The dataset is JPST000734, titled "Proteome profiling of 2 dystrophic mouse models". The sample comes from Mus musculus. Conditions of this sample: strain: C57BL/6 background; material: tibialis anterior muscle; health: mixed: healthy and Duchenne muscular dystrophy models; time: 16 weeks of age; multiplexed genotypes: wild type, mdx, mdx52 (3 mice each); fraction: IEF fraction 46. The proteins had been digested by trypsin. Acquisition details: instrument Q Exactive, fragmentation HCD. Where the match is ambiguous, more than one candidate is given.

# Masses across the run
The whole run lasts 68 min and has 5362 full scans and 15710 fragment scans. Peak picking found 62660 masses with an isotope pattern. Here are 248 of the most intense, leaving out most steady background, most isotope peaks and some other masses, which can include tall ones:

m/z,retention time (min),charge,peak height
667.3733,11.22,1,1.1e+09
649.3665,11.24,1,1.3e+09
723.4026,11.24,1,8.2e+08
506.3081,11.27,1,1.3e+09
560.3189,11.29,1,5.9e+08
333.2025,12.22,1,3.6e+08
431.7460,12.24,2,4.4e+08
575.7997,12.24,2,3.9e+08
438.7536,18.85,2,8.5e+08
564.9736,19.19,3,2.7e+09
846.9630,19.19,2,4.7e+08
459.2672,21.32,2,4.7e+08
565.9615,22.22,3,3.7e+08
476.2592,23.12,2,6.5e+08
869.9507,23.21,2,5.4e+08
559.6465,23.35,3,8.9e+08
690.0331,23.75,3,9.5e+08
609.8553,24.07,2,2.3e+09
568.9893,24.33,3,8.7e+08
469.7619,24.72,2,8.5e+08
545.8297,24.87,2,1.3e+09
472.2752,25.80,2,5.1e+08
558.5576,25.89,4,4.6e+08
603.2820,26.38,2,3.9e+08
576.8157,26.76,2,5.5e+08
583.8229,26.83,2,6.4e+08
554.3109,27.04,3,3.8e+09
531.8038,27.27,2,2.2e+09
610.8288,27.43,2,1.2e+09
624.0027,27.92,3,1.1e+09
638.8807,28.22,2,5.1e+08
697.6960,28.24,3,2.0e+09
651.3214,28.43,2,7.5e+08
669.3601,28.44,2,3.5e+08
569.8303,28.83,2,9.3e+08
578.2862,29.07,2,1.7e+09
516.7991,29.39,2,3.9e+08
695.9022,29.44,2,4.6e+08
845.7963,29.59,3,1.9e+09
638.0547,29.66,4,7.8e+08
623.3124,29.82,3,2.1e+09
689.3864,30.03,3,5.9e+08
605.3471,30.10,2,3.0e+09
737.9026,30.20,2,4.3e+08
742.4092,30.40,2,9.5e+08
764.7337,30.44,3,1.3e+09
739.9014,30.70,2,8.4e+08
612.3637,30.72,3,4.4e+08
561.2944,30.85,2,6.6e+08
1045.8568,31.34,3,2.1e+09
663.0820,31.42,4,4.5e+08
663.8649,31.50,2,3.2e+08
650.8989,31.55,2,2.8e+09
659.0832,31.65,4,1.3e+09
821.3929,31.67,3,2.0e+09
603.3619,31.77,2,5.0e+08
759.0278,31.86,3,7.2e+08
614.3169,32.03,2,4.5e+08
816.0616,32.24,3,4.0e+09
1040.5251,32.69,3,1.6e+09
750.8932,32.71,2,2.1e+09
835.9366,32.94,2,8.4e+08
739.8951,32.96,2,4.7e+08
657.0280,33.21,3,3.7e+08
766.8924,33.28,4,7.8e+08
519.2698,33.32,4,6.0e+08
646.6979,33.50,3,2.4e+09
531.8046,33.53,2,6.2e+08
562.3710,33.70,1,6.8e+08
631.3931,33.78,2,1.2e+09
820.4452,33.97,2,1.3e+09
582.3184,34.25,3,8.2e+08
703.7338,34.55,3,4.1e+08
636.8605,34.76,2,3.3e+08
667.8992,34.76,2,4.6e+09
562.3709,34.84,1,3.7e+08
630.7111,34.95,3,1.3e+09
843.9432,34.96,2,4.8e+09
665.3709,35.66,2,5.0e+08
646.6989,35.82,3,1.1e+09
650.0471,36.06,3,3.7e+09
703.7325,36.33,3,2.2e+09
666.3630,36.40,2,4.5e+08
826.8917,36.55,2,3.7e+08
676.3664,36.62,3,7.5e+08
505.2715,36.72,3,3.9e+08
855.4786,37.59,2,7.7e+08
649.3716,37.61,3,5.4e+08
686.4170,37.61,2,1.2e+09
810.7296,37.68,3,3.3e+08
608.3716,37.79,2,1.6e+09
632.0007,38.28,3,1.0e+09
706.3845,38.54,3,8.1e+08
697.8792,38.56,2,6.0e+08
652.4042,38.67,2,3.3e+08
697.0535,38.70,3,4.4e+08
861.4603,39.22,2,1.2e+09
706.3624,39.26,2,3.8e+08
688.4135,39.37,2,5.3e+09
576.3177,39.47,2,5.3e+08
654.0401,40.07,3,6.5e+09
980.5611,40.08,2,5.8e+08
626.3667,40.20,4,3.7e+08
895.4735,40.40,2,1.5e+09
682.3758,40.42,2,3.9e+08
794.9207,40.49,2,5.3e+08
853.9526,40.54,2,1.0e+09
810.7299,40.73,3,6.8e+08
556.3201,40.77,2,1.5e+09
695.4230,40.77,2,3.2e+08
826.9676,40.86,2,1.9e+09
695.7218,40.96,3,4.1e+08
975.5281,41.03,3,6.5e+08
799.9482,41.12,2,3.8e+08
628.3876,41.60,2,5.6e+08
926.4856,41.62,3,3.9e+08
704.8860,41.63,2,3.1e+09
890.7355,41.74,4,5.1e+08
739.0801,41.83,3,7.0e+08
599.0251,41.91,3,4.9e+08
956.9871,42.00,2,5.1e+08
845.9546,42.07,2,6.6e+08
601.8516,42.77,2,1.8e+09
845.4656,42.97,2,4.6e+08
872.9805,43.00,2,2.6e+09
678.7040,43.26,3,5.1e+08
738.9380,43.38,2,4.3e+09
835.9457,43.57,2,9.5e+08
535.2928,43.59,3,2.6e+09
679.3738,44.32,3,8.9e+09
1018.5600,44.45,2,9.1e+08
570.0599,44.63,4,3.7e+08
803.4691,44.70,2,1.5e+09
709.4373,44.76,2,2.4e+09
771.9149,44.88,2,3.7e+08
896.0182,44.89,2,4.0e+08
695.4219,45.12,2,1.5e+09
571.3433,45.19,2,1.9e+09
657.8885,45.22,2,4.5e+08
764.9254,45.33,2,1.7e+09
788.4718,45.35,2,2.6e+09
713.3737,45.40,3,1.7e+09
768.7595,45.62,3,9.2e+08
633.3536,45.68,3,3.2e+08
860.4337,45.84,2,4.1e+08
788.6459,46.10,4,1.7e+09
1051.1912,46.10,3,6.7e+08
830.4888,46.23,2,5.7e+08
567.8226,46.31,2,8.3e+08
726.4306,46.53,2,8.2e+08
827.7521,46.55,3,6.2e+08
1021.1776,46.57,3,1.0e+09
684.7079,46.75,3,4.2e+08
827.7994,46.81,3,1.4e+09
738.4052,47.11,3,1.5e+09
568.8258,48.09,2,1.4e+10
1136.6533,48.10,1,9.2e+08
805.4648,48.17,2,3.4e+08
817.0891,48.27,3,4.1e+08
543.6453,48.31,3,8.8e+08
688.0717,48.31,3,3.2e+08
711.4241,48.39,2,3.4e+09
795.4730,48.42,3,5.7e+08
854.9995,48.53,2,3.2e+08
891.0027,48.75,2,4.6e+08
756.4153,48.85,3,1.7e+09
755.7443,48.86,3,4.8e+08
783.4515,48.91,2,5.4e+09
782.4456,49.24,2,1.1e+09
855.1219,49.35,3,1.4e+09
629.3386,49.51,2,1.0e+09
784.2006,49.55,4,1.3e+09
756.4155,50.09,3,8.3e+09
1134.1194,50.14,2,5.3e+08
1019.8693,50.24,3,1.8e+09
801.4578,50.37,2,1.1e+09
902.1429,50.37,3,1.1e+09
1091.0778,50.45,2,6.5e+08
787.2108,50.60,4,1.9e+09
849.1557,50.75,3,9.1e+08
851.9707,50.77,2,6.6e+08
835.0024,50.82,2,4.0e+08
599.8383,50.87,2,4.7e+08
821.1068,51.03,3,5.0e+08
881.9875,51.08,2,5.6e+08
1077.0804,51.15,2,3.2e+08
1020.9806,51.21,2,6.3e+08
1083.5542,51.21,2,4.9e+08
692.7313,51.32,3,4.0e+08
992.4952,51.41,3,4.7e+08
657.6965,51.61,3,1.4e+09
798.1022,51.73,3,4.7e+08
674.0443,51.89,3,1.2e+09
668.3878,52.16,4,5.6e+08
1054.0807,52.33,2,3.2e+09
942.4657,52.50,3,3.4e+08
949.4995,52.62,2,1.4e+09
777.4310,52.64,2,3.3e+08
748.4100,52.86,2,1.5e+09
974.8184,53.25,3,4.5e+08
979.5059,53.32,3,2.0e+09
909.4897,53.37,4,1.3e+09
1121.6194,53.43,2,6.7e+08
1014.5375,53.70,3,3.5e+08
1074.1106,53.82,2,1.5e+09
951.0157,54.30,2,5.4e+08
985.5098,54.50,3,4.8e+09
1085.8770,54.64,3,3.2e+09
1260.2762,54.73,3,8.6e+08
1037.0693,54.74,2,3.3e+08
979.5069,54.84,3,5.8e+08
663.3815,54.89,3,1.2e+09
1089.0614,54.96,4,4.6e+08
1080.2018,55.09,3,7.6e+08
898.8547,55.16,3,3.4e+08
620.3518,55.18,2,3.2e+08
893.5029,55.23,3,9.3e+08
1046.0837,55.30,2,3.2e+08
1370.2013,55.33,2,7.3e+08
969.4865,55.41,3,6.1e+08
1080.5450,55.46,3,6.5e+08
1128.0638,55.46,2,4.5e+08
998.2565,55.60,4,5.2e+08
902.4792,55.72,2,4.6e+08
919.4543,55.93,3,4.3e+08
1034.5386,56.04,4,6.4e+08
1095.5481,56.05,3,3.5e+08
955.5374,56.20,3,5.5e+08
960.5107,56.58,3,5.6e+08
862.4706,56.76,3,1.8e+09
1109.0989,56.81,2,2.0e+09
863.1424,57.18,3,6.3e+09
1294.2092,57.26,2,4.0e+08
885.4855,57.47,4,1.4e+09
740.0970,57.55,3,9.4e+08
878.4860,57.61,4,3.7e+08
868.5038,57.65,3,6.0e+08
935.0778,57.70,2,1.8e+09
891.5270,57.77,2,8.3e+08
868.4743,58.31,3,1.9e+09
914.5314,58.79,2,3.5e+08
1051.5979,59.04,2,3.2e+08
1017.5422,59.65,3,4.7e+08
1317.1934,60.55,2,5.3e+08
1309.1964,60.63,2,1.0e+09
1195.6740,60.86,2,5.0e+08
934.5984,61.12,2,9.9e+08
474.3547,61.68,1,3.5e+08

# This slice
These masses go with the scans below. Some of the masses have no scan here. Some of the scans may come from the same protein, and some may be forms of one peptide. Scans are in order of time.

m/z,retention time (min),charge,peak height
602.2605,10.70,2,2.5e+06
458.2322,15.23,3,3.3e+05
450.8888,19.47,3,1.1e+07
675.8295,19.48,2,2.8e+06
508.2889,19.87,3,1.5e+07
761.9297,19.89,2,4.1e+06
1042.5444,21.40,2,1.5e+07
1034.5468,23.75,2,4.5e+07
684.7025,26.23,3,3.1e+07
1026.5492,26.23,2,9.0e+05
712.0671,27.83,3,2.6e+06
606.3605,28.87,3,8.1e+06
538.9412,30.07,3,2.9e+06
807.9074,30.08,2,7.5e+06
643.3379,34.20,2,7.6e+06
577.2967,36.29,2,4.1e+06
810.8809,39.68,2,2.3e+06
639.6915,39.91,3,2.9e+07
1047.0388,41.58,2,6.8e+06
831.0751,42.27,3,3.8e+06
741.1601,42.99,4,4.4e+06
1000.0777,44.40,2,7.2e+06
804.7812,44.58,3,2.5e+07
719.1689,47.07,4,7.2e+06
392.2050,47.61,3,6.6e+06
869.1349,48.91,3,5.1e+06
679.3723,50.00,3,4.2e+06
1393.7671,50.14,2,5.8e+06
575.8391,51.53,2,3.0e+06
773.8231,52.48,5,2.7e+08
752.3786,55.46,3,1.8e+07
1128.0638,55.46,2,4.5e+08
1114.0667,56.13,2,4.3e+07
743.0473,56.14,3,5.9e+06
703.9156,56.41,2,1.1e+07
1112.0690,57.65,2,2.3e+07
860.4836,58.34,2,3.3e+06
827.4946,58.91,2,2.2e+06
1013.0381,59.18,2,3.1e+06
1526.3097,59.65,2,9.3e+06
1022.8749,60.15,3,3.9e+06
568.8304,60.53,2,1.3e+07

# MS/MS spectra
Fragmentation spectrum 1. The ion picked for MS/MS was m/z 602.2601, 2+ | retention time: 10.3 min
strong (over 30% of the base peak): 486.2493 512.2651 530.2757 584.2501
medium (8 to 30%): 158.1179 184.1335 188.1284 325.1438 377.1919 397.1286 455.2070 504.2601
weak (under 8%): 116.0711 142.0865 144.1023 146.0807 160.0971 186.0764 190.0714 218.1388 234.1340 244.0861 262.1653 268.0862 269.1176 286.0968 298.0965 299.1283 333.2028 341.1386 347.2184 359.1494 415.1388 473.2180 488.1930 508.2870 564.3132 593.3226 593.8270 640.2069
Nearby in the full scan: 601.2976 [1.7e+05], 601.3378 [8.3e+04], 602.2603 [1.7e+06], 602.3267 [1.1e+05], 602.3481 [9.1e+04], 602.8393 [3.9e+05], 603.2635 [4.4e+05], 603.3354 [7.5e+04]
Putative IDs: unassigned

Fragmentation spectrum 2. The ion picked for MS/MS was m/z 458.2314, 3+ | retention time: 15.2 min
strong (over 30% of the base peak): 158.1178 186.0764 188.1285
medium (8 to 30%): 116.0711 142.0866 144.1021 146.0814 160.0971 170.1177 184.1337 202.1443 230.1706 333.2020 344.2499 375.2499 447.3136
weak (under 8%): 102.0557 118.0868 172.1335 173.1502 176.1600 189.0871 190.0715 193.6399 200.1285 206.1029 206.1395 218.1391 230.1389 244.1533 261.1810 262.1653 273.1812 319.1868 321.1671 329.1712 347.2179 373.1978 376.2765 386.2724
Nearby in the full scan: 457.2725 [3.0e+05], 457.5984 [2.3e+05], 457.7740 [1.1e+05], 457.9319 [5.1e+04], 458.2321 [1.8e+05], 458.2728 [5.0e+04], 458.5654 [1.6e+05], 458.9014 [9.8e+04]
Putative IDs: not identified

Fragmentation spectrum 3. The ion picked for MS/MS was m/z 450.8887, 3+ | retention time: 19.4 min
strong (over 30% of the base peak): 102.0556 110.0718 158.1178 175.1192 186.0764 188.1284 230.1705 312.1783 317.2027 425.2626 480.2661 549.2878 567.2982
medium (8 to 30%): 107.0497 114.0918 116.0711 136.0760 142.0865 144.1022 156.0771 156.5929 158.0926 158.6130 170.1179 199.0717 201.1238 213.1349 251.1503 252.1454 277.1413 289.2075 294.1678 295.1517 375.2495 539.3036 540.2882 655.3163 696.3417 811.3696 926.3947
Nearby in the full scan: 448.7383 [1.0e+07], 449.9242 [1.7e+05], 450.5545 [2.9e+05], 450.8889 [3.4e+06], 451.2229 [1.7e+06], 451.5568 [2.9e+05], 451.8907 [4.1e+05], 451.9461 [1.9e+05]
Putative IDs: {"[TMT6plex]-SYSEDDIHR": "99%"}
Annotation:
  175.1192 y1
  312.1783 y2
  156.5929 y2++
  425.2626 y3
  213.1349 y3++
  540.2882 y4
  655.3163 y5
  317.2027 b1
  480.2661 b2
  567.2982 b3
  696.3417 b4
  811.3696 b5
  926.3947 b6
  158.0926 y1-NH3
  294.1678 y2-H2O
  295.1517 y2-NH3
  549.2878 b3-H2O
  289.2075 a1
  539.3036 a3
  251.1503 internal IH
  102.0556 immonium E
  110.0718 immonium H
  136.0760 immonium Y
  230.1705 tag ion

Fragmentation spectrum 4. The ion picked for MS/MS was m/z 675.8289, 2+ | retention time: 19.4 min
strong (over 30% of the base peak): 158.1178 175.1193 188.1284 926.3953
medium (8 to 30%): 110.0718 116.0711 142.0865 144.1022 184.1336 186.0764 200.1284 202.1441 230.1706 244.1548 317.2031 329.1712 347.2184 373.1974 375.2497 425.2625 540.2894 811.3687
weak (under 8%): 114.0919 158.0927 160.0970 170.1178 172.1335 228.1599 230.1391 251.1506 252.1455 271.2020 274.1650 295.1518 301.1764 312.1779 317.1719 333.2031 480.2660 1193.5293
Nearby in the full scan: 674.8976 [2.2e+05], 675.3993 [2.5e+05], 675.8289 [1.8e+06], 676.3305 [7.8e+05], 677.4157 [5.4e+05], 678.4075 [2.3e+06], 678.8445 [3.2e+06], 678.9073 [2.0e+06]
The same neutral mass as scan 3, in a different charge state and at about the same time. Recurring here: scan 3's b1, b2, b5, b6, y1, y2, y3 and y4.
Putative IDs: {"[TMT6plex]-SYSEDDIHR": "99%"}
Annotation:
  175.1193 y1
  312.1779 y2
  425.2625 y3
  540.2894 y4
  317.2031 b1
  480.2660 b2
  811.3687 b5
  926.3953 b6
  158.0927 y1-NH3
  295.1518 y2-NH3
  110.0718 immonium H
  230.1706 tag ion

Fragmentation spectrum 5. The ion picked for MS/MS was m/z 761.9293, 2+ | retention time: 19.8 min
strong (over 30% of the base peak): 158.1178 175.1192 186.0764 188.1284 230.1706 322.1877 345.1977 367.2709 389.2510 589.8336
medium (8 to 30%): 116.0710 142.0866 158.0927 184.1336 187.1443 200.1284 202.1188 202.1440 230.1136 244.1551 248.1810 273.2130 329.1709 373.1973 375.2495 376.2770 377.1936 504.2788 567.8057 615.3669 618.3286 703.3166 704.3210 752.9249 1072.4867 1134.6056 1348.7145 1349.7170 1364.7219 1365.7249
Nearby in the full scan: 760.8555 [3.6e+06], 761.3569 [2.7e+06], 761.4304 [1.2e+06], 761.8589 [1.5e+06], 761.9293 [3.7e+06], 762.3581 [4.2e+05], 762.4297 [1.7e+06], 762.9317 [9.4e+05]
Putative IDs: {"[TMT6plex]-DK[TMT6plex]TSEDTIR": "99%"}
Annotation:
  175.1192 y1
  389.2510 y3
  504.2788 y4
  589.8336 y8++
  345.1977 b1
  1134.6056 b6
  567.8057 b6++
  618.3286 b7++
  158.0927 y1-NH3
  752.9249 p-H2O++
  230.1706 tag ion

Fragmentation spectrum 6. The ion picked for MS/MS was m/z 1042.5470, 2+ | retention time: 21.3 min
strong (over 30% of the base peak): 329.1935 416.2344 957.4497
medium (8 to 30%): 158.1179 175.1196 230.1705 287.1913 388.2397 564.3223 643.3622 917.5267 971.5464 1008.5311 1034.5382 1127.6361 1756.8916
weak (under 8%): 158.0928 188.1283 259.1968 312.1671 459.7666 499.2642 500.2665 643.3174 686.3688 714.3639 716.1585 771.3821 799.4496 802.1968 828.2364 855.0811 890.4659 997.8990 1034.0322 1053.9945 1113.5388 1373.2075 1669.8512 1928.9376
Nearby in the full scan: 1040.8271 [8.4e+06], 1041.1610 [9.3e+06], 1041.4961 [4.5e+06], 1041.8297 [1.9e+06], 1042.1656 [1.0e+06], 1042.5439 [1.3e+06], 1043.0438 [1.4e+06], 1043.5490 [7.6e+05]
Putative IDs: {"[TMT6plex]-GEP[Oxidation]GGAGADGVP[Oxidation]GK[TMT6plex]DGPR": "70%", "other": "30%"}
Annotation:
  175.1196 y1
  329.1935 y3
  971.5464 y7
  1127.6361 y9
  564.3223 y9++
  287.1913 b1
  416.2344 b2
  714.3639 b6
  771.3821 b7
  957.4497 b9
  1113.5388 b11
  158.0928 y1-NH3
  312.1671 y3-NH3
  259.1968 a1
  388.2397 a2
  686.3688 a6
  1034.0322 p-NH3++
  643.3622 internal P[Oxidation]GK[TMT6plex]D
  230.1705 tag ion
  1034.5382 p-NH3++ 13C

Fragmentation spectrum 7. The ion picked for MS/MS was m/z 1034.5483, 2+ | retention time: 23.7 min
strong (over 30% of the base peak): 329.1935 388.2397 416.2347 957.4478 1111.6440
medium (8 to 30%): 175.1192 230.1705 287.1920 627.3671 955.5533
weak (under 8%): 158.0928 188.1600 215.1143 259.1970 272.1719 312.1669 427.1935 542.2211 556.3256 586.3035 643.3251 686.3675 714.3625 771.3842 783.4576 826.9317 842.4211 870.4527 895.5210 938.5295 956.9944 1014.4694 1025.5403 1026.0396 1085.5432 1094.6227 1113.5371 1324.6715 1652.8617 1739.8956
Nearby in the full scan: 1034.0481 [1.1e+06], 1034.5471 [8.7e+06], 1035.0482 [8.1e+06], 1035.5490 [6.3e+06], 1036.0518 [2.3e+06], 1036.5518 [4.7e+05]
Putative IDs: {"[TMT6plex]-GEP[Oxidation]GGAGADGVPGK[TMT6plex]DGPR": "75%", "other": "25%"}
Annotation:
  175.1192 y1
  272.1719 y2
  329.1935 y3
  955.5533 y7
  1111.6440 y9
  556.3256 y9++
  1652.8617 y16
  826.9317 y16++
  287.1920 b1
  416.2347 b2
  586.3035 b4
  643.3251 b5
  714.3625 b6
  771.3842 b7
  842.4211 b8
  957.4478 b9
  1014.4694 b10
  1113.5371 b11
  1739.8956 b15
  870.4527 b15++
  158.0928 y1-NH3
  312.1669 y3-NH3
  427.1935 y4-NH3
  938.5295 y7-NH3
  1094.6227 y9-NH3
  259.1970 a1
  388.2397 a2
  686.3675 a6
  1085.5432 a11
  1025.5403 p-H2O++
  1026.0396 p-NH3++
  627.3671 internal PGK[TMT6plex]D
  230.1705 tag ion

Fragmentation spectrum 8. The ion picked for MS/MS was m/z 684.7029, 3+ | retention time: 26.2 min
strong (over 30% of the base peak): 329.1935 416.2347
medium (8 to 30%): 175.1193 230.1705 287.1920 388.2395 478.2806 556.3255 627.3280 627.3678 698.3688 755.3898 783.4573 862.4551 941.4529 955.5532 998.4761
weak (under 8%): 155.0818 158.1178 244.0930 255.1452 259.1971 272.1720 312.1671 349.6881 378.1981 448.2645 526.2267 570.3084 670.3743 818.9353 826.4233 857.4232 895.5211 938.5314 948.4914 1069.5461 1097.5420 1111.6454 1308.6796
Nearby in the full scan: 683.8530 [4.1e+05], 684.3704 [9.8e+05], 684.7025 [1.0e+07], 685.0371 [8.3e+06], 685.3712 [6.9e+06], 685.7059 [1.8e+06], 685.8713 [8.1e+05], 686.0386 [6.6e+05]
Putative IDs: {"[TMT6plex]-GEPGGAGADGVPGK[TMT6plex]DGPR": "99%"}
Annotation:
  175.1193 y1
  272.1720 y2
  329.1935 y3
  955.5532 y7
  478.2806 y7++
  1111.6454 y9
  556.3255 y9++
  818.9353 y16++
  287.1920 b1
  416.2347 b2
  570.3084 b4
  627.3280 b5
  698.3688 b6
  755.3898 b7
  826.4233 b8
  941.4529 b9
  998.4761 b10
  1097.5420 b11
  862.4551 b15++
  255.1452 y2-NH3
  312.1671 y3-NH3
  938.5314 y7-NH3
  259.1971 a1
  388.2395 a2
  670.3743 a6
  1069.5461 a11
  155.0818 internal PG
  244.0930 internal GAD
  627.3678 internal PGK[TMT6plex]D
  230.1705 tag ion

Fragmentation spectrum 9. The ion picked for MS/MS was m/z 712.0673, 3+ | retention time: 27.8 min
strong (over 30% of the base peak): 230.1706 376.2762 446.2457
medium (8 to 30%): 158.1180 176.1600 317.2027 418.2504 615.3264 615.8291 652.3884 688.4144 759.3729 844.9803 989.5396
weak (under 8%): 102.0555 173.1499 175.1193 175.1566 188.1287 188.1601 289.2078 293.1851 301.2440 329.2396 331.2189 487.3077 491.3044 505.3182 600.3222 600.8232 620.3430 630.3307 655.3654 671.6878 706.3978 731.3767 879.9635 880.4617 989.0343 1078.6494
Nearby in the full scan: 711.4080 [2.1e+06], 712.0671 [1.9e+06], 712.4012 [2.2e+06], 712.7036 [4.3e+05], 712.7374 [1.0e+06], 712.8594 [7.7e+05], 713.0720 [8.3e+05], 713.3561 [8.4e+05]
Putative IDs: {"[TMT6plex]-SEPSEPTVTK[TMT6plex]EDK[TMT6plex]": "99%"}
Annotation:
  376.2762 y1
  491.3044 y2
  620.3430 y3
  1078.6494 y5
  688.4144 y8++
  844.9803 y11++
  317.2027 b1
  446.2457 b2
  630.3307 b4
  759.3729 b5
  879.9635 b12++
  289.2078 a1
  418.2504 a2
  731.3767 a5
  706.3978 p-NH3+++
  487.3077 internal K[TMT6plex]E
  102.0555 immonium E
  230.1706 tag ion
  880.4617 b12++ 13C

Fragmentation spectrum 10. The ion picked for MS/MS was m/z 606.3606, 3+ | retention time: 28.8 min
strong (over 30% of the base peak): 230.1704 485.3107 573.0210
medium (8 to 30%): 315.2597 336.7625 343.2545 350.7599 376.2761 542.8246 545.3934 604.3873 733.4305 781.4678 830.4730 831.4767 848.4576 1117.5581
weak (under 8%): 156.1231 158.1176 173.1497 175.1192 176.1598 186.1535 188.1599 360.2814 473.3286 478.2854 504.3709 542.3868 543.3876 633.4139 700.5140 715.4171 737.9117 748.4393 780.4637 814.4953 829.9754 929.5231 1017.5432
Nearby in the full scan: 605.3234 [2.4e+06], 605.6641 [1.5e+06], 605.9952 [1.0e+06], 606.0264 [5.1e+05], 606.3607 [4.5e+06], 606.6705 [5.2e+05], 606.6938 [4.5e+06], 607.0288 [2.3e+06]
Putative IDs: {"[TMT6plex]-IK[TMT6plex]PGDDEK[Succinyl]K[TMT6plex]": "85%", "other": "15%"}
Annotation:
  376.2761 y1
  604.3873 y2
  733.4305 y3
  848.4576 y4
  1117.5581 y7
  737.9117 y8++
  343.2545 b1
  700.5140 b2
  350.7599 b2++
  485.3107 b5++
  542.8246 b6++
  715.4171 y3-H2O
  315.2597 a1
  230.1704 tag ion

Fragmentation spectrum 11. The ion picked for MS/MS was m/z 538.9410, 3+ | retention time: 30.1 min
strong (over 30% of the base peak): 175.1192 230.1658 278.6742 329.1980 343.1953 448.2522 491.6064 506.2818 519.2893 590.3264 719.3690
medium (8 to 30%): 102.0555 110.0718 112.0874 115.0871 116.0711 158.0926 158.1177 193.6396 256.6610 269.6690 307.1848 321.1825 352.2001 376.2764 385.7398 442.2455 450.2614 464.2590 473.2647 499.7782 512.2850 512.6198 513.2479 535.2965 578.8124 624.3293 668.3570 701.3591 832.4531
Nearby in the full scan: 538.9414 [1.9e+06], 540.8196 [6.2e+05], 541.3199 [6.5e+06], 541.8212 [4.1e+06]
Putative IDs: {"[TMT6plex]-RTS[Phospho]ELEAASSVR": "85%", "[TMT6plex]-RT[Phospho]SELEAASSVR": "10%"}
The peaks do not settle the modification site.
Annotation, assuming the first:
  175.1192 y1
  448.2522 y4
  519.2893 y5
  590.3264 y6
  719.3690 y7
  832.4531 y8
  193.6396 b1++
  513.2479 b6++
  158.0926 y1-NH3
  701.3591 y7-H2O
  278.6742 b3-H3PO4++
  343.1953 b4-H3PO4++
  464.2590 b6-H3PO4++
  499.7782 b7-H3PO4++
  535.2965 b8-H3PO4++
  578.8124 b9-H3PO4++
  506.2818 p-H3PO4+++
  102.0555 immonium E
  112.0874 immonium R-NH3

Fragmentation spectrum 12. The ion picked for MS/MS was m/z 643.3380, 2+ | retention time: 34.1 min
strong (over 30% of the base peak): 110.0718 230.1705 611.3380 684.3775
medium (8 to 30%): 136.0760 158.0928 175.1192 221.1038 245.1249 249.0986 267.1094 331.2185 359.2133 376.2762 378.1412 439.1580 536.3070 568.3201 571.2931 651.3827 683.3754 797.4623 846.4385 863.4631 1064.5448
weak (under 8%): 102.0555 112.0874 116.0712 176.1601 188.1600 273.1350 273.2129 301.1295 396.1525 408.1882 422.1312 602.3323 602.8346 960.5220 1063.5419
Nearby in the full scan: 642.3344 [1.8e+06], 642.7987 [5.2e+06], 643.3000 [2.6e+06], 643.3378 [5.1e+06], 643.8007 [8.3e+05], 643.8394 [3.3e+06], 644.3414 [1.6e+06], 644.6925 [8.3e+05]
Putative IDs: {"[TMT6plex]-EM[Oxidation]ELIYSR": "90%"}
Annotation:
  175.1192 y1
  651.3827 y5
  359.2133 b1
  158.0928 y1-NH3
  245.1249 y2-NH3
  408.1882 y3-NH3
  863.4631 y7-CH4SO
  571.2931 b3-CH4SO
  684.3775 b4-CH4SO
  797.4623 b5-CH4SO
  960.5220 b6-CH4SO
  331.2185 a1
  611.3380 p-CH4SO++
  102.0555 immonium E
  112.0874 immonium R-NH3
  136.0760 immonium Y
  230.1705 tag ion

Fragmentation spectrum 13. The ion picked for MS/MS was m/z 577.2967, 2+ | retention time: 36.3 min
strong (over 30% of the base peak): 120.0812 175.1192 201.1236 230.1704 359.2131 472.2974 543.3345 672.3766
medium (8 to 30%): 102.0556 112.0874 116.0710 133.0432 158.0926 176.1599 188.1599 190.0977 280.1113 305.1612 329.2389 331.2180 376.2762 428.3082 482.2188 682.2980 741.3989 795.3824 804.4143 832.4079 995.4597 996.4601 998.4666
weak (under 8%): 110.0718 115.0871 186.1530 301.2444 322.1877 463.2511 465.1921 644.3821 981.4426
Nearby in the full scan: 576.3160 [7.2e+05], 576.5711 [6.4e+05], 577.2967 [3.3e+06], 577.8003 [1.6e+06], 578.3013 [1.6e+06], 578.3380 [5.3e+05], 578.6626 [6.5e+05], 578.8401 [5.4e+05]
Putative IDs: {"[TMT6plex]-ELAEC[Carbamidomethyl]FR": "99%"}
Annotation:
  175.1192 y1
  322.1877 y2
  482.2188 y3
  682.2980 y5
  795.3824 y6
  359.2131 b1
  472.2974 b2
  543.3345 b3
  672.3766 b4
  832.4079 b5
  158.0926 y1-NH3
  305.1612 y2-NH3
  465.1921 y3-NH3
  331.2180 a1
  644.3821 a4
  804.4143 a5
  102.0556 immonium E
  112.0874 immonium R-NH3
  120.0812 immonium F
  133.0432 immonium C(cam)
  230.1704 tag ion

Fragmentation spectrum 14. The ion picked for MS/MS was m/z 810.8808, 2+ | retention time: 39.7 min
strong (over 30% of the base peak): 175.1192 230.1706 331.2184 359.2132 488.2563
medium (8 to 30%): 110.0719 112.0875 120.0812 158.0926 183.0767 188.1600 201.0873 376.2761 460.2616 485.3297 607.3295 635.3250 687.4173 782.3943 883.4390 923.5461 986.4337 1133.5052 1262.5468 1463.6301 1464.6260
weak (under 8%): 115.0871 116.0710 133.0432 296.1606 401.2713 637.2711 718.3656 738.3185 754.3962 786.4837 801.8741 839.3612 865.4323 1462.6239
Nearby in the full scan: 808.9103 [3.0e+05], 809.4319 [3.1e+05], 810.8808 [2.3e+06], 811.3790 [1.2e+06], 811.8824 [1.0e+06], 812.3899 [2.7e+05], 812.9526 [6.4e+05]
Putative IDs: {"[TMT6plex]-EEFFTTSSC[Carbamidomethyl]AGR": "99%"}
Annotation:
  175.1192 y1
  637.2711 y6
  738.3185 y7
  839.3612 y8
  986.4337 y9
  1133.5052 y10
  1262.5468 y11
  359.2132 b1
  488.2563 b2
  635.3250 b3
  782.3943 b4
  883.4390 b5
  158.0926 y1-NH3
  865.4323 b5-H2O
  331.2184 a1
  460.2616 a2
  607.3295 a3
  754.3962 a4
  801.8741 p-H2O++
  112.0875 immonium R-NH3
  120.0812 immonium F
  133.0432 immonium C(cam)
  230.1706 tag ion

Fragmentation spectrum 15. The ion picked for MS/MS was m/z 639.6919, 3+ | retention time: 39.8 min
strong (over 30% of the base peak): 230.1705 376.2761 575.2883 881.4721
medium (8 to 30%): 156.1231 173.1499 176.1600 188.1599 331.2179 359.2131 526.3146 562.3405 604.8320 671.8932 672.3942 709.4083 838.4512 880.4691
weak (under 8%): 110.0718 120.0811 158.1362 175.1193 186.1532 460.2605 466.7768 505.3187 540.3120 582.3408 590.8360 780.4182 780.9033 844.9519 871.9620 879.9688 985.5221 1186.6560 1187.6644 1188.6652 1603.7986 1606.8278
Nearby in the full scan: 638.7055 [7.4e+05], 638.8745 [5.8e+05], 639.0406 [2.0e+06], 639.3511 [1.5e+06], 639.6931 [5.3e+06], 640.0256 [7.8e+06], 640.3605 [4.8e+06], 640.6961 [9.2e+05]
Putative IDs: {"[TMT6plex]-ETDK[TMT6plex]FEFGEK[TMT6plex]": "99%"}
Annotation:
  376.2761 y1
  505.3187 y2
  562.3405 y3
  709.4083 y4
  838.4512 y5
  985.5221 y6
  671.8932 y7++
  359.2131 b1
  460.2605 b2
  575.2883 b3
  466.7768 b4++
  540.3120 b5++
  604.8320 b6++
  331.2179 a1
  120.0811 immonium F
  230.1705 tag ion
  672.3942 y7++ 13C

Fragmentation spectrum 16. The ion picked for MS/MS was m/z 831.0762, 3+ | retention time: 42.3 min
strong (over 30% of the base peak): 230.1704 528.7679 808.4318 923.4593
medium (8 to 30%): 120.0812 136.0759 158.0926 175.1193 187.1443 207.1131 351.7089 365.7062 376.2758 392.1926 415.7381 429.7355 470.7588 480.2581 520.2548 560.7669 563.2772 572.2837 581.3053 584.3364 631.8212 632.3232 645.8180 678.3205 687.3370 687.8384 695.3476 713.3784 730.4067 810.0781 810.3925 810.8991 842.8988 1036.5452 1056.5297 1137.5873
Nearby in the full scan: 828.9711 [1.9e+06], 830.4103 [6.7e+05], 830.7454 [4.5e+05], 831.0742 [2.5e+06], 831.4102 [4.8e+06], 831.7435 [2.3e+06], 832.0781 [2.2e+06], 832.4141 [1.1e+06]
Putative IDs: {"[TMT6plex]-RSQEQM[Oxidation]DSFTLDINTAYAR": "99%"}
Annotation:
  175.1193 y1
  480.2581 y4
  581.3053 y5
  695.3476 y6
  808.4318 y7
  923.4593 y8
  1036.5452 y9
  1137.5873 y10
  730.4067 b4
  365.7062 b4++
  429.7355 b5++
  560.7669 b7++
  158.0926 y1-NH3
  392.1926 y3-NH3
  678.3205 y6-NH3
  584.3364 b3-NH3
  713.3784 b4-NH3
  1056.5297 b7-CH4SO
  120.0812 immonium F
  136.0759 immonium Y
  230.1704 tag ion

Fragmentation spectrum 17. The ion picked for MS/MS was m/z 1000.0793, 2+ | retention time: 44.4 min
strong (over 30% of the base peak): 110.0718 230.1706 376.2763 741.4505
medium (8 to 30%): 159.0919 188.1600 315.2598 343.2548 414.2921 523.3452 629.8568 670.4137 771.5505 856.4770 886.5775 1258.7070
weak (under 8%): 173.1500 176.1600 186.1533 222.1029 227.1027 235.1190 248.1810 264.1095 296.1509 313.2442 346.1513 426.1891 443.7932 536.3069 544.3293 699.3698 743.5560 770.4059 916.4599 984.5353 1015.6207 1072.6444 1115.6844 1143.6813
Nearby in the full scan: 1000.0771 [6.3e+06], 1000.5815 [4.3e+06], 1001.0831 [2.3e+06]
Putative IDs: {"[TMT6plex]-IAK[TMT6plex]DEGAN[Deamidated]AFFK[TMT6plex]": "99%"}
Annotation:
  376.2763 y1
  523.3452 y2
  670.4137 y3
  741.4505 y4
  856.4770 y5
  984.5353 y7
  343.2548 b1
  414.2921 b2
  771.5505 b3
  886.5775 b4
  1015.6207 b5
  1072.6444 b6
  1143.6813 b7
  1258.7070 b8
  629.8568 b8++
  315.2598 a1
  743.5560 a3
  1115.6844 a7
  544.3293 internal AK[TMT6plex]D
  230.1706 tag ion

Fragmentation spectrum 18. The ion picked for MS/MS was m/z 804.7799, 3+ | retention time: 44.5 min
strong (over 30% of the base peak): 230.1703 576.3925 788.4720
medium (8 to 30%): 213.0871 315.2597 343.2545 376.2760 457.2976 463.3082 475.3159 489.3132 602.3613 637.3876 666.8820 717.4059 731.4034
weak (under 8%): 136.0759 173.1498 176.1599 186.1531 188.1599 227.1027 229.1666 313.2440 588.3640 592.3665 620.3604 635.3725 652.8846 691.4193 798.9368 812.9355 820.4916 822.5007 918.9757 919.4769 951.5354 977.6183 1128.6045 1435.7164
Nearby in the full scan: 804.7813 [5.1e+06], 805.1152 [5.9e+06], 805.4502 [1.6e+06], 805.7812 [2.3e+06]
Putative IDs: {"[TMT6plex]-LNYK[TMT6plex]PQ[Deamidated]EEYPDLSK[TMT6plex]": "95%"}
Annotation:
  376.2760 y1
  463.3082 y2
  576.3925 y3
  691.4193 y4
  788.4720 y5
  951.5354 y6
  1435.7164 y10
  343.2545 b1
  457.2976 b2
  620.3604 b3
  977.6183 b4
  489.3132 b4++
  602.3613 b6++
  666.8820 b7++
  731.4034 b8++
  812.9355 b9++
  918.9757 b11++
  315.2597 a1
  592.3665 a3
  213.0871 internal PD
  227.1027 internal PQ[Deamidated]
  635.3725 internal NYK[TMT6plex]
  136.0759 immonium Y
  230.1703 tag ion
  919.4769 b11++ 13C

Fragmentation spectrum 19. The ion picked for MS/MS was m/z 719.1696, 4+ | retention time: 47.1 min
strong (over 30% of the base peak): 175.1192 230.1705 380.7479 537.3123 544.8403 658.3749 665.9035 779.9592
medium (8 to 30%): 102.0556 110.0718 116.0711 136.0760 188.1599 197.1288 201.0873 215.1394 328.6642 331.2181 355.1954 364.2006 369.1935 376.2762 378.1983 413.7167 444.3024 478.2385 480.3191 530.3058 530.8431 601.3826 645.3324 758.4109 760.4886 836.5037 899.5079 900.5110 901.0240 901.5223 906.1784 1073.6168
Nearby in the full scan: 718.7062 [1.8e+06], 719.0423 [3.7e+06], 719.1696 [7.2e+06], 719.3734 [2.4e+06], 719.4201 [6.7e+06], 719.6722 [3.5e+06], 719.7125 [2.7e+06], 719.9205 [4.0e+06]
Putative IDs: {"[TMT6plex]-TLTGK[TMT6plex]EIEIDIEPTDK[TMT6plex]VER": "99%"}
Annotation:
  175.1192 y1
  760.4886 y4
  380.7479 y4++
  1073.6168 y7
  537.3123 y7++
  658.3749 y9++
  331.2181 b1
  444.3024 b2
  480.3191 b5++
  544.8403 b6++
  601.3826 b7++
  665.9035 b8++
  779.9592 b10++
  836.5037 b11++
  901.0240 b12++
  900.5110 b18+++
  197.1288 internal LT-H2O
  215.1394 internal LT
  899.5079 internal PTDK[TMT6plex]VE
  102.0556 immonium E
  230.1705 tag ion
  901.5223 b12++ 13C

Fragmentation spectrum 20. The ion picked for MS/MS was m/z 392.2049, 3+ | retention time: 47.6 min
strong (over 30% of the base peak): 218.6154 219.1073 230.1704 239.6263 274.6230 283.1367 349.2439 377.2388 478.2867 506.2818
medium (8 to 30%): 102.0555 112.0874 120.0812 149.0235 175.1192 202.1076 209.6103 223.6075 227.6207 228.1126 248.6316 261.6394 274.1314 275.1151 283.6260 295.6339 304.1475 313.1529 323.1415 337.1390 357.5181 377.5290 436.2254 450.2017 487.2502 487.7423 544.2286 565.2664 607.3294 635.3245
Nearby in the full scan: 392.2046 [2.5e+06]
Putative IDs: no confident match

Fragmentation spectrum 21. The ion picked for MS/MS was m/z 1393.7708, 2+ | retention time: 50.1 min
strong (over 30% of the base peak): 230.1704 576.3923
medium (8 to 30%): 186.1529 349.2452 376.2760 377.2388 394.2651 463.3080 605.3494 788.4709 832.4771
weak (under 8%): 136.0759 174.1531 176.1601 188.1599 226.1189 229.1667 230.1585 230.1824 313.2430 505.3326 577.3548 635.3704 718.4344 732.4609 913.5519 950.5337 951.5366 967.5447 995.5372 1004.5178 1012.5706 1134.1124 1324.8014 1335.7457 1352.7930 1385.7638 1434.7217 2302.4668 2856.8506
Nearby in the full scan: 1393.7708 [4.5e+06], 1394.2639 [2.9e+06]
Relative to scan 18, the neutral mass is about 374.21 Da heavier. The peaks in common include scan 18's y1, y2, y3, y5 and y6.
Putative IDs: {"[TMT6plex]-FK[Succinyl]LNYK[TMT6plex]PQEEYPDLSK[TMT6plex]": "90%"}
Annotation:
  376.2760 y1
  463.3080 y2
  576.3923 y3
  788.4709 y5
  951.5366 y6
  1434.7217 y10
  377.2388 b1
  605.3494 b2
  718.4344 b3
  832.4771 b4
  995.5372 b5
  1352.7930 b6
  349.2452 a1
  577.3548 a2
  967.5447 a5
  1324.8014 a6
  226.1189 internal PQ
  635.3704 internal NYK[TMT6plex]
  136.0759 immonium Y
  230.1704 tag ion

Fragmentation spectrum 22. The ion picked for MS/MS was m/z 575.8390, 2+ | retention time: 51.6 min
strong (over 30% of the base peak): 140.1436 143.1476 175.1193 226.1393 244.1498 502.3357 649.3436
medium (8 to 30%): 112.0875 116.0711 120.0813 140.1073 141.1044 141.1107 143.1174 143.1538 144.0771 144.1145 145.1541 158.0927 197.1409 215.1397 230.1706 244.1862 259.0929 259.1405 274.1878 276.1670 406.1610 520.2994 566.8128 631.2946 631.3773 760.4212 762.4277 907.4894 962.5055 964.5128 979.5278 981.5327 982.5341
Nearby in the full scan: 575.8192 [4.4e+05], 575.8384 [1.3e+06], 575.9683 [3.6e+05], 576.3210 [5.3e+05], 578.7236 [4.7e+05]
Putative IDs: {"[TMT6plex]-FE[Methyl]EILTR": "60%", "other": "40%"}
Annotation:
  175.1193 y1
  276.1670 y2
  502.3357 y4
  631.3773 y5
  520.2994 b2
  649.3436 b3
  762.4277 b4
  158.0927 y1-NH3
  259.1405 y2-NH3
  112.0875 immonium R-NH3
  120.0813 immonium F
  230.1706 tag ion

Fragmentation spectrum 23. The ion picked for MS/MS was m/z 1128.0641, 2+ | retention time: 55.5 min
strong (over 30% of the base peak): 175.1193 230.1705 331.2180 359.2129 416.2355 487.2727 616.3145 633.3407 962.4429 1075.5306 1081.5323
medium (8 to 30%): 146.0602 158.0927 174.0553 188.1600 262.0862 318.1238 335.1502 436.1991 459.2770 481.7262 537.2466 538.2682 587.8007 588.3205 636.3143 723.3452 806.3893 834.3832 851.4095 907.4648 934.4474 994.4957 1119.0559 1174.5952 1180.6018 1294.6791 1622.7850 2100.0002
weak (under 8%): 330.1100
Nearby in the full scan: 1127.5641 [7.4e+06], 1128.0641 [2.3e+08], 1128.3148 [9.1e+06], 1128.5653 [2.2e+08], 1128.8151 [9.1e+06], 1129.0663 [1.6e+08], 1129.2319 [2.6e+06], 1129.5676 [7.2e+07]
Putative IDs: {"[TMT6plex]-EGAEW[Dioxidation]QLVSSAISVTTC[Carbamidomethyl]R": "90%"}
Annotation:
  175.1193 y1
  335.1502 y2
  436.1991 y3
  537.2466 y4
  636.3143 y5
  723.3452 y6
  907.4648 y8
  994.4957 y9
  1081.5323 y10
  1180.6018 y11
  359.2129 b1
  416.2355 b2
  487.2727 b3
  616.3145 b4
  834.3832 b5
  962.4429 b6
  1075.5306 b7
  1174.5952 b8
  158.0927 y1-NH3
  318.1238 y2-NH3
  1622.7850 y14-NH3
  331.2180 a1
  459.2770 a3
  588.3205 a4
  806.3893 a5
  934.4474 a6
  1119.0559 p-H2O++
  262.0862 internal TC[Carbamidomethyl]
  230.1705 tag ion

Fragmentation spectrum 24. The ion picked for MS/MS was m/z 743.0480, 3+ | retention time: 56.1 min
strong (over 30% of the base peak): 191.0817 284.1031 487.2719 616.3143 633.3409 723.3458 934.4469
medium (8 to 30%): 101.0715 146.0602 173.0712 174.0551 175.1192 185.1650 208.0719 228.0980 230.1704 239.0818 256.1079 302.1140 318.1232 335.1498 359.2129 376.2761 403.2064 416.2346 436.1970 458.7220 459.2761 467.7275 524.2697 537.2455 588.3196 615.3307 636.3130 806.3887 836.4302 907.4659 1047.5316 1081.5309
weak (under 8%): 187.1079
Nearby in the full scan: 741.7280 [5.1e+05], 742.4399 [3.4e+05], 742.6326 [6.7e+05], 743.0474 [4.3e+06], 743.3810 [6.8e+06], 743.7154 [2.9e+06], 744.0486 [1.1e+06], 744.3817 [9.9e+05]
Relative to scan 23, this peptide measures about 27.99 Da lighter. Recurring here: scan 23's y1, y2, y3, y4, y5, y6, y8 and y10. Shifted by that mass: that scan's b5 to 806.3887, b6 to 934.4469, b7 to 1047.5316.
Putative IDs: {"[TMT6plex]-EGAEW[Trp->Kynurenin]QLVSSAISVTTC[Carbamidomethyl]R": "90%"}
Annotation:
  175.1192 y1
  335.1498 y2
  436.1970 y3
  537.2455 y4
  636.3130 y5
  723.3458 y6
  836.4302 y7
  907.4659 y8
  1081.5309 y10
  359.2129 b1
  416.2346 b2
  487.2719 b3
  616.3143 b4
  806.3887 b5
  934.4469 b6
  1047.5316 b7
  318.1232 y2-NH3
  459.2761 a3
  588.3196 a4
  187.1079 internal VS
  101.0715 immonium Q
  230.1704 tag ion

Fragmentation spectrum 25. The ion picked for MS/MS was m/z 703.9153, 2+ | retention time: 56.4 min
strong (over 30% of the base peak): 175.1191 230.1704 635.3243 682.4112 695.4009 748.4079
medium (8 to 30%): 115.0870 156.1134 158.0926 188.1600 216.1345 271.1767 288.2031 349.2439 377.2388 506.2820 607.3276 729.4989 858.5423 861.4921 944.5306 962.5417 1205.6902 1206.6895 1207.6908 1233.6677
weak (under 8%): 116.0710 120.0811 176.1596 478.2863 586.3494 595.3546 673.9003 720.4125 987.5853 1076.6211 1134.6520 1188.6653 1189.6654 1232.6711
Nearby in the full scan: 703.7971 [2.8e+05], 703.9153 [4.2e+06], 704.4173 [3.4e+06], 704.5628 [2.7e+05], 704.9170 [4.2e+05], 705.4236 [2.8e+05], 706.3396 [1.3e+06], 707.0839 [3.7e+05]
Putative IDs: {"[TMT6plex]-FEEILTR[Deamidated]LR": "90%"}
Annotation:
  175.1191 y1
  288.2031 y2
  377.2388 b1
  506.2820 b2
  635.3243 b3
  748.4079 b4
  861.4921 b5
  962.5417 b6
  158.0926 y1-NH3
  271.1767 y2-NH3
  944.5306 b6-H2O
  349.2439 a1
  478.2863 a2
  607.3276 a3
  720.4125 a4
  695.4009 p-NH3++
  120.0811 immonium F
  230.1704 tag ion

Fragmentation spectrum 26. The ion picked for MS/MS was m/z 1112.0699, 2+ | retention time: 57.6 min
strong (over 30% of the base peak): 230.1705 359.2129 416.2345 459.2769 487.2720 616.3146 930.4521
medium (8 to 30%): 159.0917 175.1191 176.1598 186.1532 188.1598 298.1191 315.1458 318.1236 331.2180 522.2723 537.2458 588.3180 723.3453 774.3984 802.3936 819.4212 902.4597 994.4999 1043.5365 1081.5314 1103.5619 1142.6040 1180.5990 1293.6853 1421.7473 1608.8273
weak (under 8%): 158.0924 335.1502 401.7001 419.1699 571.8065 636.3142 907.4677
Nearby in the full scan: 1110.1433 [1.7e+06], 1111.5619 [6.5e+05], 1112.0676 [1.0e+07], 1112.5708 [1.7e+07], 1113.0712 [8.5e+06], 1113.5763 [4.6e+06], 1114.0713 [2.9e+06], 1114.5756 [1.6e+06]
Relative to scan 24, this peptide measures about 4.00 Da lighter. Recurring here: scan 24's b4, y1, y2, y4, y5, y6, y8 and y10. Moved by the same mass: scan 24's b5 to 802.3936, b6 to 930.4521, b7 to 1043.5365.
Putative IDs: {"[TMT6plex]-EGAEWQLVSSAISVTTC[Carbamidomethyl]R": "99%"}
Annotation:
  175.1191 y1
  335.1502 y2
  537.2458 y4
  636.3142 y5
  723.3453 y6
  907.4677 y8
  994.4999 y9
  1081.5314 y10
  1180.5990 y11
  1293.6853 y12
  1421.7473 y13
  359.2129 b1
  416.2345 b2
  487.2720 b3
  616.3146 b4
  802.3936 b5
  930.4521 b6
  1043.5365 b7
  1142.6040 b8
  158.0924 y1-NH3
  318.1236 y2-NH3
  419.1699 y3-NH3
  331.2180 a1
  459.2769 a3
  588.3180 a4
  774.3984 a5
  902.4597 a6
  1103.5619 p-NH3++
  315.1458 internal WQ
  159.0917 immonium W
  230.1705 tag ion

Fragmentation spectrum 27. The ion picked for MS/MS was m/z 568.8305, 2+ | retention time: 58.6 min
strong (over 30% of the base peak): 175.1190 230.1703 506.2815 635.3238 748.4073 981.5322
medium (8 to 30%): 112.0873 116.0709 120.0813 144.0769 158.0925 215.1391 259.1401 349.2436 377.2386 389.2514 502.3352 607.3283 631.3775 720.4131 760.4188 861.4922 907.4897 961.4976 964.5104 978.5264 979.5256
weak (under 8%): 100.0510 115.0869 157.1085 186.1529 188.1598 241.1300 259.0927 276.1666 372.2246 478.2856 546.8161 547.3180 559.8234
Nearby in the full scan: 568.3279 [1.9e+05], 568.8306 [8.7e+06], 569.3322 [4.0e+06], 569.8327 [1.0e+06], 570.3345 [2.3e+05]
Compared with scan 25, this peptide measures about 270.17 Da lighter. The peaks in common include scan 25's b1, b2, b3, b4, b5 and y1.
Putative IDs: {"[TMT6plex]-FEEILTR": "99%"}
Annotation:
  175.1190 y1
  276.1666 y2
  389.2514 y3
  502.3352 y4
  631.3775 y5
  760.4188 y6
  377.2386 b1
  506.2815 b2
  635.3238 b3
  748.4073 b4
  861.4922 b5
  157.1085 y1-H2O
  158.0925 y1-NH3
  259.1401 y2-NH3
  372.2246 y3-NH3
  349.2436 a1
  478.2856 a2
  607.3283 a3
  720.4131 a4
  559.8234 p-H2O++
  215.1391 internal LT
  259.0927 internal EE
  112.0873 immonium R-NH3
  120.0813 immonium F
  230.1703 tag ion

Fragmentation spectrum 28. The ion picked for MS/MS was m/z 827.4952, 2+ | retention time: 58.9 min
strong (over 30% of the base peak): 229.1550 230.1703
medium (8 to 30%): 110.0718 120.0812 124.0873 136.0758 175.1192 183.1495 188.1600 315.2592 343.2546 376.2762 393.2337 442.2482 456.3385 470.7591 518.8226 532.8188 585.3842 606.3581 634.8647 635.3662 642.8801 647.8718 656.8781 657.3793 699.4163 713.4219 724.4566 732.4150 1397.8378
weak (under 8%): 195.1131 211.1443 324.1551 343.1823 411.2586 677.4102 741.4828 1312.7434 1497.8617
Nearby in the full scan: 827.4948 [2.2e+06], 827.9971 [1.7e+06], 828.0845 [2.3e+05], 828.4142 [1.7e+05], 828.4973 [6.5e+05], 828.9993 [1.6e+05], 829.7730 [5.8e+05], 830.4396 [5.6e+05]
Putative IDs: {"[TMT6plex]-LLERPPEFTLPL": "99%"}
Annotation:
  229.1550 y2
  343.2546 b1
  456.3385 b2
  585.3842 b3
  741.4828 b4
  532.8188 b7++
  606.3581 b8++
  1312.7434 b9
  656.8781 b9++
  713.4219 b10++
  211.1443 y2-H2O
  724.4566 b4-NH3
  647.8718 b9-H2O++
  315.2592 a1
  324.1551 internal PPE
  120.0812 immonium F
  230.1703 tag ion
  657.3793 b9++ 13C

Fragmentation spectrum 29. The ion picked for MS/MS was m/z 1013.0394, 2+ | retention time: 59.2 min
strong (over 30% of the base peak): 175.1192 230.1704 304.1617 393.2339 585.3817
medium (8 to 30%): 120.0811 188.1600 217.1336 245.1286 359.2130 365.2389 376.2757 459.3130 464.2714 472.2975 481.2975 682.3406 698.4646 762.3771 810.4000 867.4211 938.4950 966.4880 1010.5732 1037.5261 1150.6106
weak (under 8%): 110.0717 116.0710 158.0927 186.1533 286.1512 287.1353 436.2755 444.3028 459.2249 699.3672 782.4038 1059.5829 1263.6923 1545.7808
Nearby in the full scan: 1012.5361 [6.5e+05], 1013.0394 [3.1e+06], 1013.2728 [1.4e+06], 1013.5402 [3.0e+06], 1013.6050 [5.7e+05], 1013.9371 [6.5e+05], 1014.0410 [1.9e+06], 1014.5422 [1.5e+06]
Putative IDs: {"[TMT6plex]-YAW[Dioxidation]QGVALLPFVDER": "90%"}
Annotation:
  175.1192 y1
  304.1617 y2
  762.3771 y6
  1059.5829 y9
  393.2339 b1
  464.2714 b2
  682.3406 b3
  810.4000 b4
  867.4211 b5
  966.4880 b6
  1037.5261 b7
  1150.6106 b8
  1263.6923 b9
  158.0927 y1-NH3
  286.1512 y2-H2O
  287.1353 y2-NH3
  365.2389 a1
  436.2755 a2
  782.4038 a4
  938.4950 a6
  217.1336 internal PF-CO
  245.1286 internal PF
  459.2249 internal PFVD
  120.0811 immonium F
  230.1704 tag ion

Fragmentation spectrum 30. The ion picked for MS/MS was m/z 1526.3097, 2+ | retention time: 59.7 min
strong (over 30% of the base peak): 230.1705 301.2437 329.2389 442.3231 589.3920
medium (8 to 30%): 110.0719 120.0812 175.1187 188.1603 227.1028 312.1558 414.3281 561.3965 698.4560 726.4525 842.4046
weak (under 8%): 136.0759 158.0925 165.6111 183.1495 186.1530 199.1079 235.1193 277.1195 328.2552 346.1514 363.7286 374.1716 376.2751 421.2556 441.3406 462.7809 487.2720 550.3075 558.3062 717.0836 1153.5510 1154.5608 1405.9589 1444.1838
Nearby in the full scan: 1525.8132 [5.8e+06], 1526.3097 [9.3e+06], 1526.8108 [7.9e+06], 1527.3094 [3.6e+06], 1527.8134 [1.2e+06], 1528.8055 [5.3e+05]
Putative IDs: {"[TMT6plex]-VIFHPEFLSSTSPLLPVDYEEFVR as its M+1 isotope": "90%"}
Annotation:
  175.1187 y1
  421.2556 y3
  842.4046 y6
  1153.5510 y9
  329.2389 b1
  442.3231 b2
  589.3920 b3
  726.4525 b4
  158.0925 y1-NH3
  301.2437 a1
  414.3281 a2
  561.3965 a3
  698.4560 a4
  199.1079 internal PE-CO
  227.1028 internal PE
  235.1193 internal HP
  277.1195 internal EF
  312.1558 internal PVD
  374.1716 internal PEF
  110.0719 immonium H
  120.0812 immonium F
  136.0759 immonium Y
  230.1705 tag ion
  1154.5608 y9 13C

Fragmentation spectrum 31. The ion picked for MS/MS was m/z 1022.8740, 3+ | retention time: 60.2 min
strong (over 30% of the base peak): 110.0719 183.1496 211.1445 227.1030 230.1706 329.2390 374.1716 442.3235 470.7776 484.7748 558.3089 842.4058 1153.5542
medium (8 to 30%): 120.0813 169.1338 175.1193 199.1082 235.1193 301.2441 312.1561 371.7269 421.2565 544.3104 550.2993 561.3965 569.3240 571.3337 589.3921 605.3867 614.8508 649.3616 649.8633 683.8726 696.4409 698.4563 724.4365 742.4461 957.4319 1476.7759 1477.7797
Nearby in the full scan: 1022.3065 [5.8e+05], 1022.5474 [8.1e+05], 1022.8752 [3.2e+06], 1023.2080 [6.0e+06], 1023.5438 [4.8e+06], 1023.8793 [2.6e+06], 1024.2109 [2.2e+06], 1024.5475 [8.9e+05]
Putative IDs: {"[TMT6plex]-VIFH[Oxidation]PEFLSSTSPLLPVDYEEFVR": "75%", "other": "25%"}
Annotation:
  175.1193 y1
  421.2565 y3
  550.2993 y4
  842.4058 y6
  957.4319 y7
  1153.5542 y9
  1476.7759 y12
  329.2390 b1
  442.3235 b2
  589.3921 b3
  742.4461 b4
  371.7269 b4++
  484.7748 b6++
  558.3089 b7++
  614.8508 b8++
  724.4365 b4-H2O
  649.3616 b9-H2O++
  301.2441 a1
  561.3965 a3
  183.1496 internal PL-CO
  199.1082 internal PE-CO
  211.1445 internal PL
  227.1030 internal PE
  312.1561 internal PVD
  374.1716 internal PEF
  110.0719 immonium H
  120.0813 immonium F
  230.1706 tag ion
  649.8633 b9-H2O++ 13C
  1477.7797 y12 13C

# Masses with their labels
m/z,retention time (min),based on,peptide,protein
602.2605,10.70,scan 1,unassigned,-
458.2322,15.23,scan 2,unassigned,-
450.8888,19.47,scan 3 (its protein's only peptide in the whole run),[TMT6plex]-SYSEDDIHR,Ythdf2 (or a close relative) (rests on one peptide)
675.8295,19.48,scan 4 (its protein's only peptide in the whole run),[TMT6plex]-SYSEDDIHR,Ythdf2 (or a close relative) (rests on one peptide)
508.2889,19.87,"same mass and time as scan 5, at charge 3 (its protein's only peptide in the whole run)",[TMT6plex]-DK[TMT6plex]TSEDTIR,Mrrf (rests on one peptide)
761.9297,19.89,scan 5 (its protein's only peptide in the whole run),[TMT6plex]-DK[TMT6plex]TSEDTIR,Mrrf (rests on one peptide)
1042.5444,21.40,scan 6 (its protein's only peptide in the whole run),[TMT6plex]-GEP[Oxidation]GGAGADGVP[Oxidation]GK[TMT6plex]DGPR (uncertain),"Col3a1, if the peptide is right (rests on one peptide)"
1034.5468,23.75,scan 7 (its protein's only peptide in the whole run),[TMT6plex]-GEP[Oxidation]GGAGADGVPGK[TMT6plex]DGPR (uncertain),"Col3a1, if the peptide is right (rests on one peptide)"
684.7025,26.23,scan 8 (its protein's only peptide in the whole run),[TMT6plex]-GEPGGAGADGVPGK[TMT6plex]DGPR,Col3a1 (rests on one peptide)
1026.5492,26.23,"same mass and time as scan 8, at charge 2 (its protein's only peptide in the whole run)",[TMT6plex]-GEPGGAGADGVPGK[TMT6plex]DGPR,Col3a1 (rests on one peptide)
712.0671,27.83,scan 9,[TMT6plex]-SEPSEPTVTK[TMT6plex]EDK[TMT6plex],Ttn
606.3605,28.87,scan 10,[TMT6plex]-IK[TMT6plex]PGDDEK[Succinyl]K[TMT6plex],Ttn
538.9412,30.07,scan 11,[TMT6plex]-RTS[Phospho]ELEAASSVR (site uncertain),Ttn
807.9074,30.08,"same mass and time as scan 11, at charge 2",[TMT6plex]-RTS[Phospho]ELEAASSVR (site uncertain),Ttn
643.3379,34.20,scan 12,[TMT6plex]-EM[Oxidation]ELIYSR,Mvp
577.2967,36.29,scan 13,[TMT6plex]-ELAEC[Carbamidomethyl]FR,Tnnc2
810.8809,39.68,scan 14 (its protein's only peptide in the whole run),[TMT6plex]-EEFFTTSSC[Carbamidomethyl]AGR,Tyw3 (rests on one peptide)
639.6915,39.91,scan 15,[TMT6plex]-ETDK[TMT6plex]FEFGEK[TMT6plex],Tnnt3
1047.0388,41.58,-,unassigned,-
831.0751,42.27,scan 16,[TMT6plex]-RSQEQM[Oxidation]DSFTLDINTAYAR,Immt
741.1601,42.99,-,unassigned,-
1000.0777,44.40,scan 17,[TMT6plex]-IAK[TMT6plex]DEGAN[Deamidated]AFFK[TMT6plex],Slc25a4
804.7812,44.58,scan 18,[TMT6plex]-LNYK[TMT6plex]PQ[Deamidated]EEYPDLSK[TMT6plex],Ckm
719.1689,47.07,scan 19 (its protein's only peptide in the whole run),[TMT6plex]-TLTGK[TMT6plex]EIEIDIEPTDK[TMT6plex]VER,Nedd8 (rests on one peptide)
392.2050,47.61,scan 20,unassigned,-
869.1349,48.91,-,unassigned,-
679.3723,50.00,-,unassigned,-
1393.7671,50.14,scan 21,[TMT6plex]-FK[Succinyl]LNYK[TMT6plex]PQEEYPDLSK[TMT6plex],Ckm
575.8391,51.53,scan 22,[TMT6plex]-FE[Methyl]EILTR (uncertain),"Ckm, if the peptide is right"
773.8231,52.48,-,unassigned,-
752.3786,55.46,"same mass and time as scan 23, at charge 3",[TMT6plex]-EGAEW[Dioxidation]QLVSSAISVTTC[Carbamidomethyl]R,Ttn
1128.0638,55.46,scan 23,[TMT6plex]-EGAEW[Dioxidation]QLVSSAISVTTC[Carbamidomethyl]R,Ttn
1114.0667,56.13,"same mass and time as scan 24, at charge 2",[TMT6plex]-EGAEW[Trp->Kynurenin]QLVSSAISVTTC[Carbamidomethyl]R,Ttn
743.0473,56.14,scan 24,[TMT6plex]-EGAEW[Trp->Kynurenin]QLVSSAISVTTC[Carbamidomethyl]R,Ttn
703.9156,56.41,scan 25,[TMT6plex]-FEEILTR[Deamidated]LR,Ckm
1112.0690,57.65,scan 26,[TMT6plex]-EGAEWQLVSSAISVTTC[Carbamidomethyl]R,Ttn
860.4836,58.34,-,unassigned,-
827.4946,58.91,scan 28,[TMT6plex]-LLERPPEFTLPL,Ttn
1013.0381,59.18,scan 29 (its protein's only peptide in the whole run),[TMT6plex]-YAW[Dioxidation]QGVALLPFVDER,Xrn2 (rests on one peptide)
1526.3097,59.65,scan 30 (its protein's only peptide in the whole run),[TMT6plex]-VIFHPEFLSSTSPLLPVDYEEFVR as its M+1 isotope,Gys1 (rests on one peptide)
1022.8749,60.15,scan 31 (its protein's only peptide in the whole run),[TMT6plex]-VIFH[Oxidation]PEFLSSTSPLLPVDYEEFVR (uncertain),"Gys1, if the peptide is right (rests on one peptide)"
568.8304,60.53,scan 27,[TMT6plex]-FEEILTR,Ckm

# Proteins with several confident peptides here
- Scans 9, 10, 11, 23, 24, 26 and 28: 5 peptides of Titin (Ttn, A2ASS6). These scans cover residues 32556-32573, 32995-33007, 33473-33484, 33518-33526 and 34290-34301 of its 35213 residues.
- Scans 18, 21, 25 and 27: 4 peptides of Creatine kinase M-type (Ckm, P07310). These scans cover residues 10-25 and 308-316 of its 381 residues. Scan 22 may belong here too.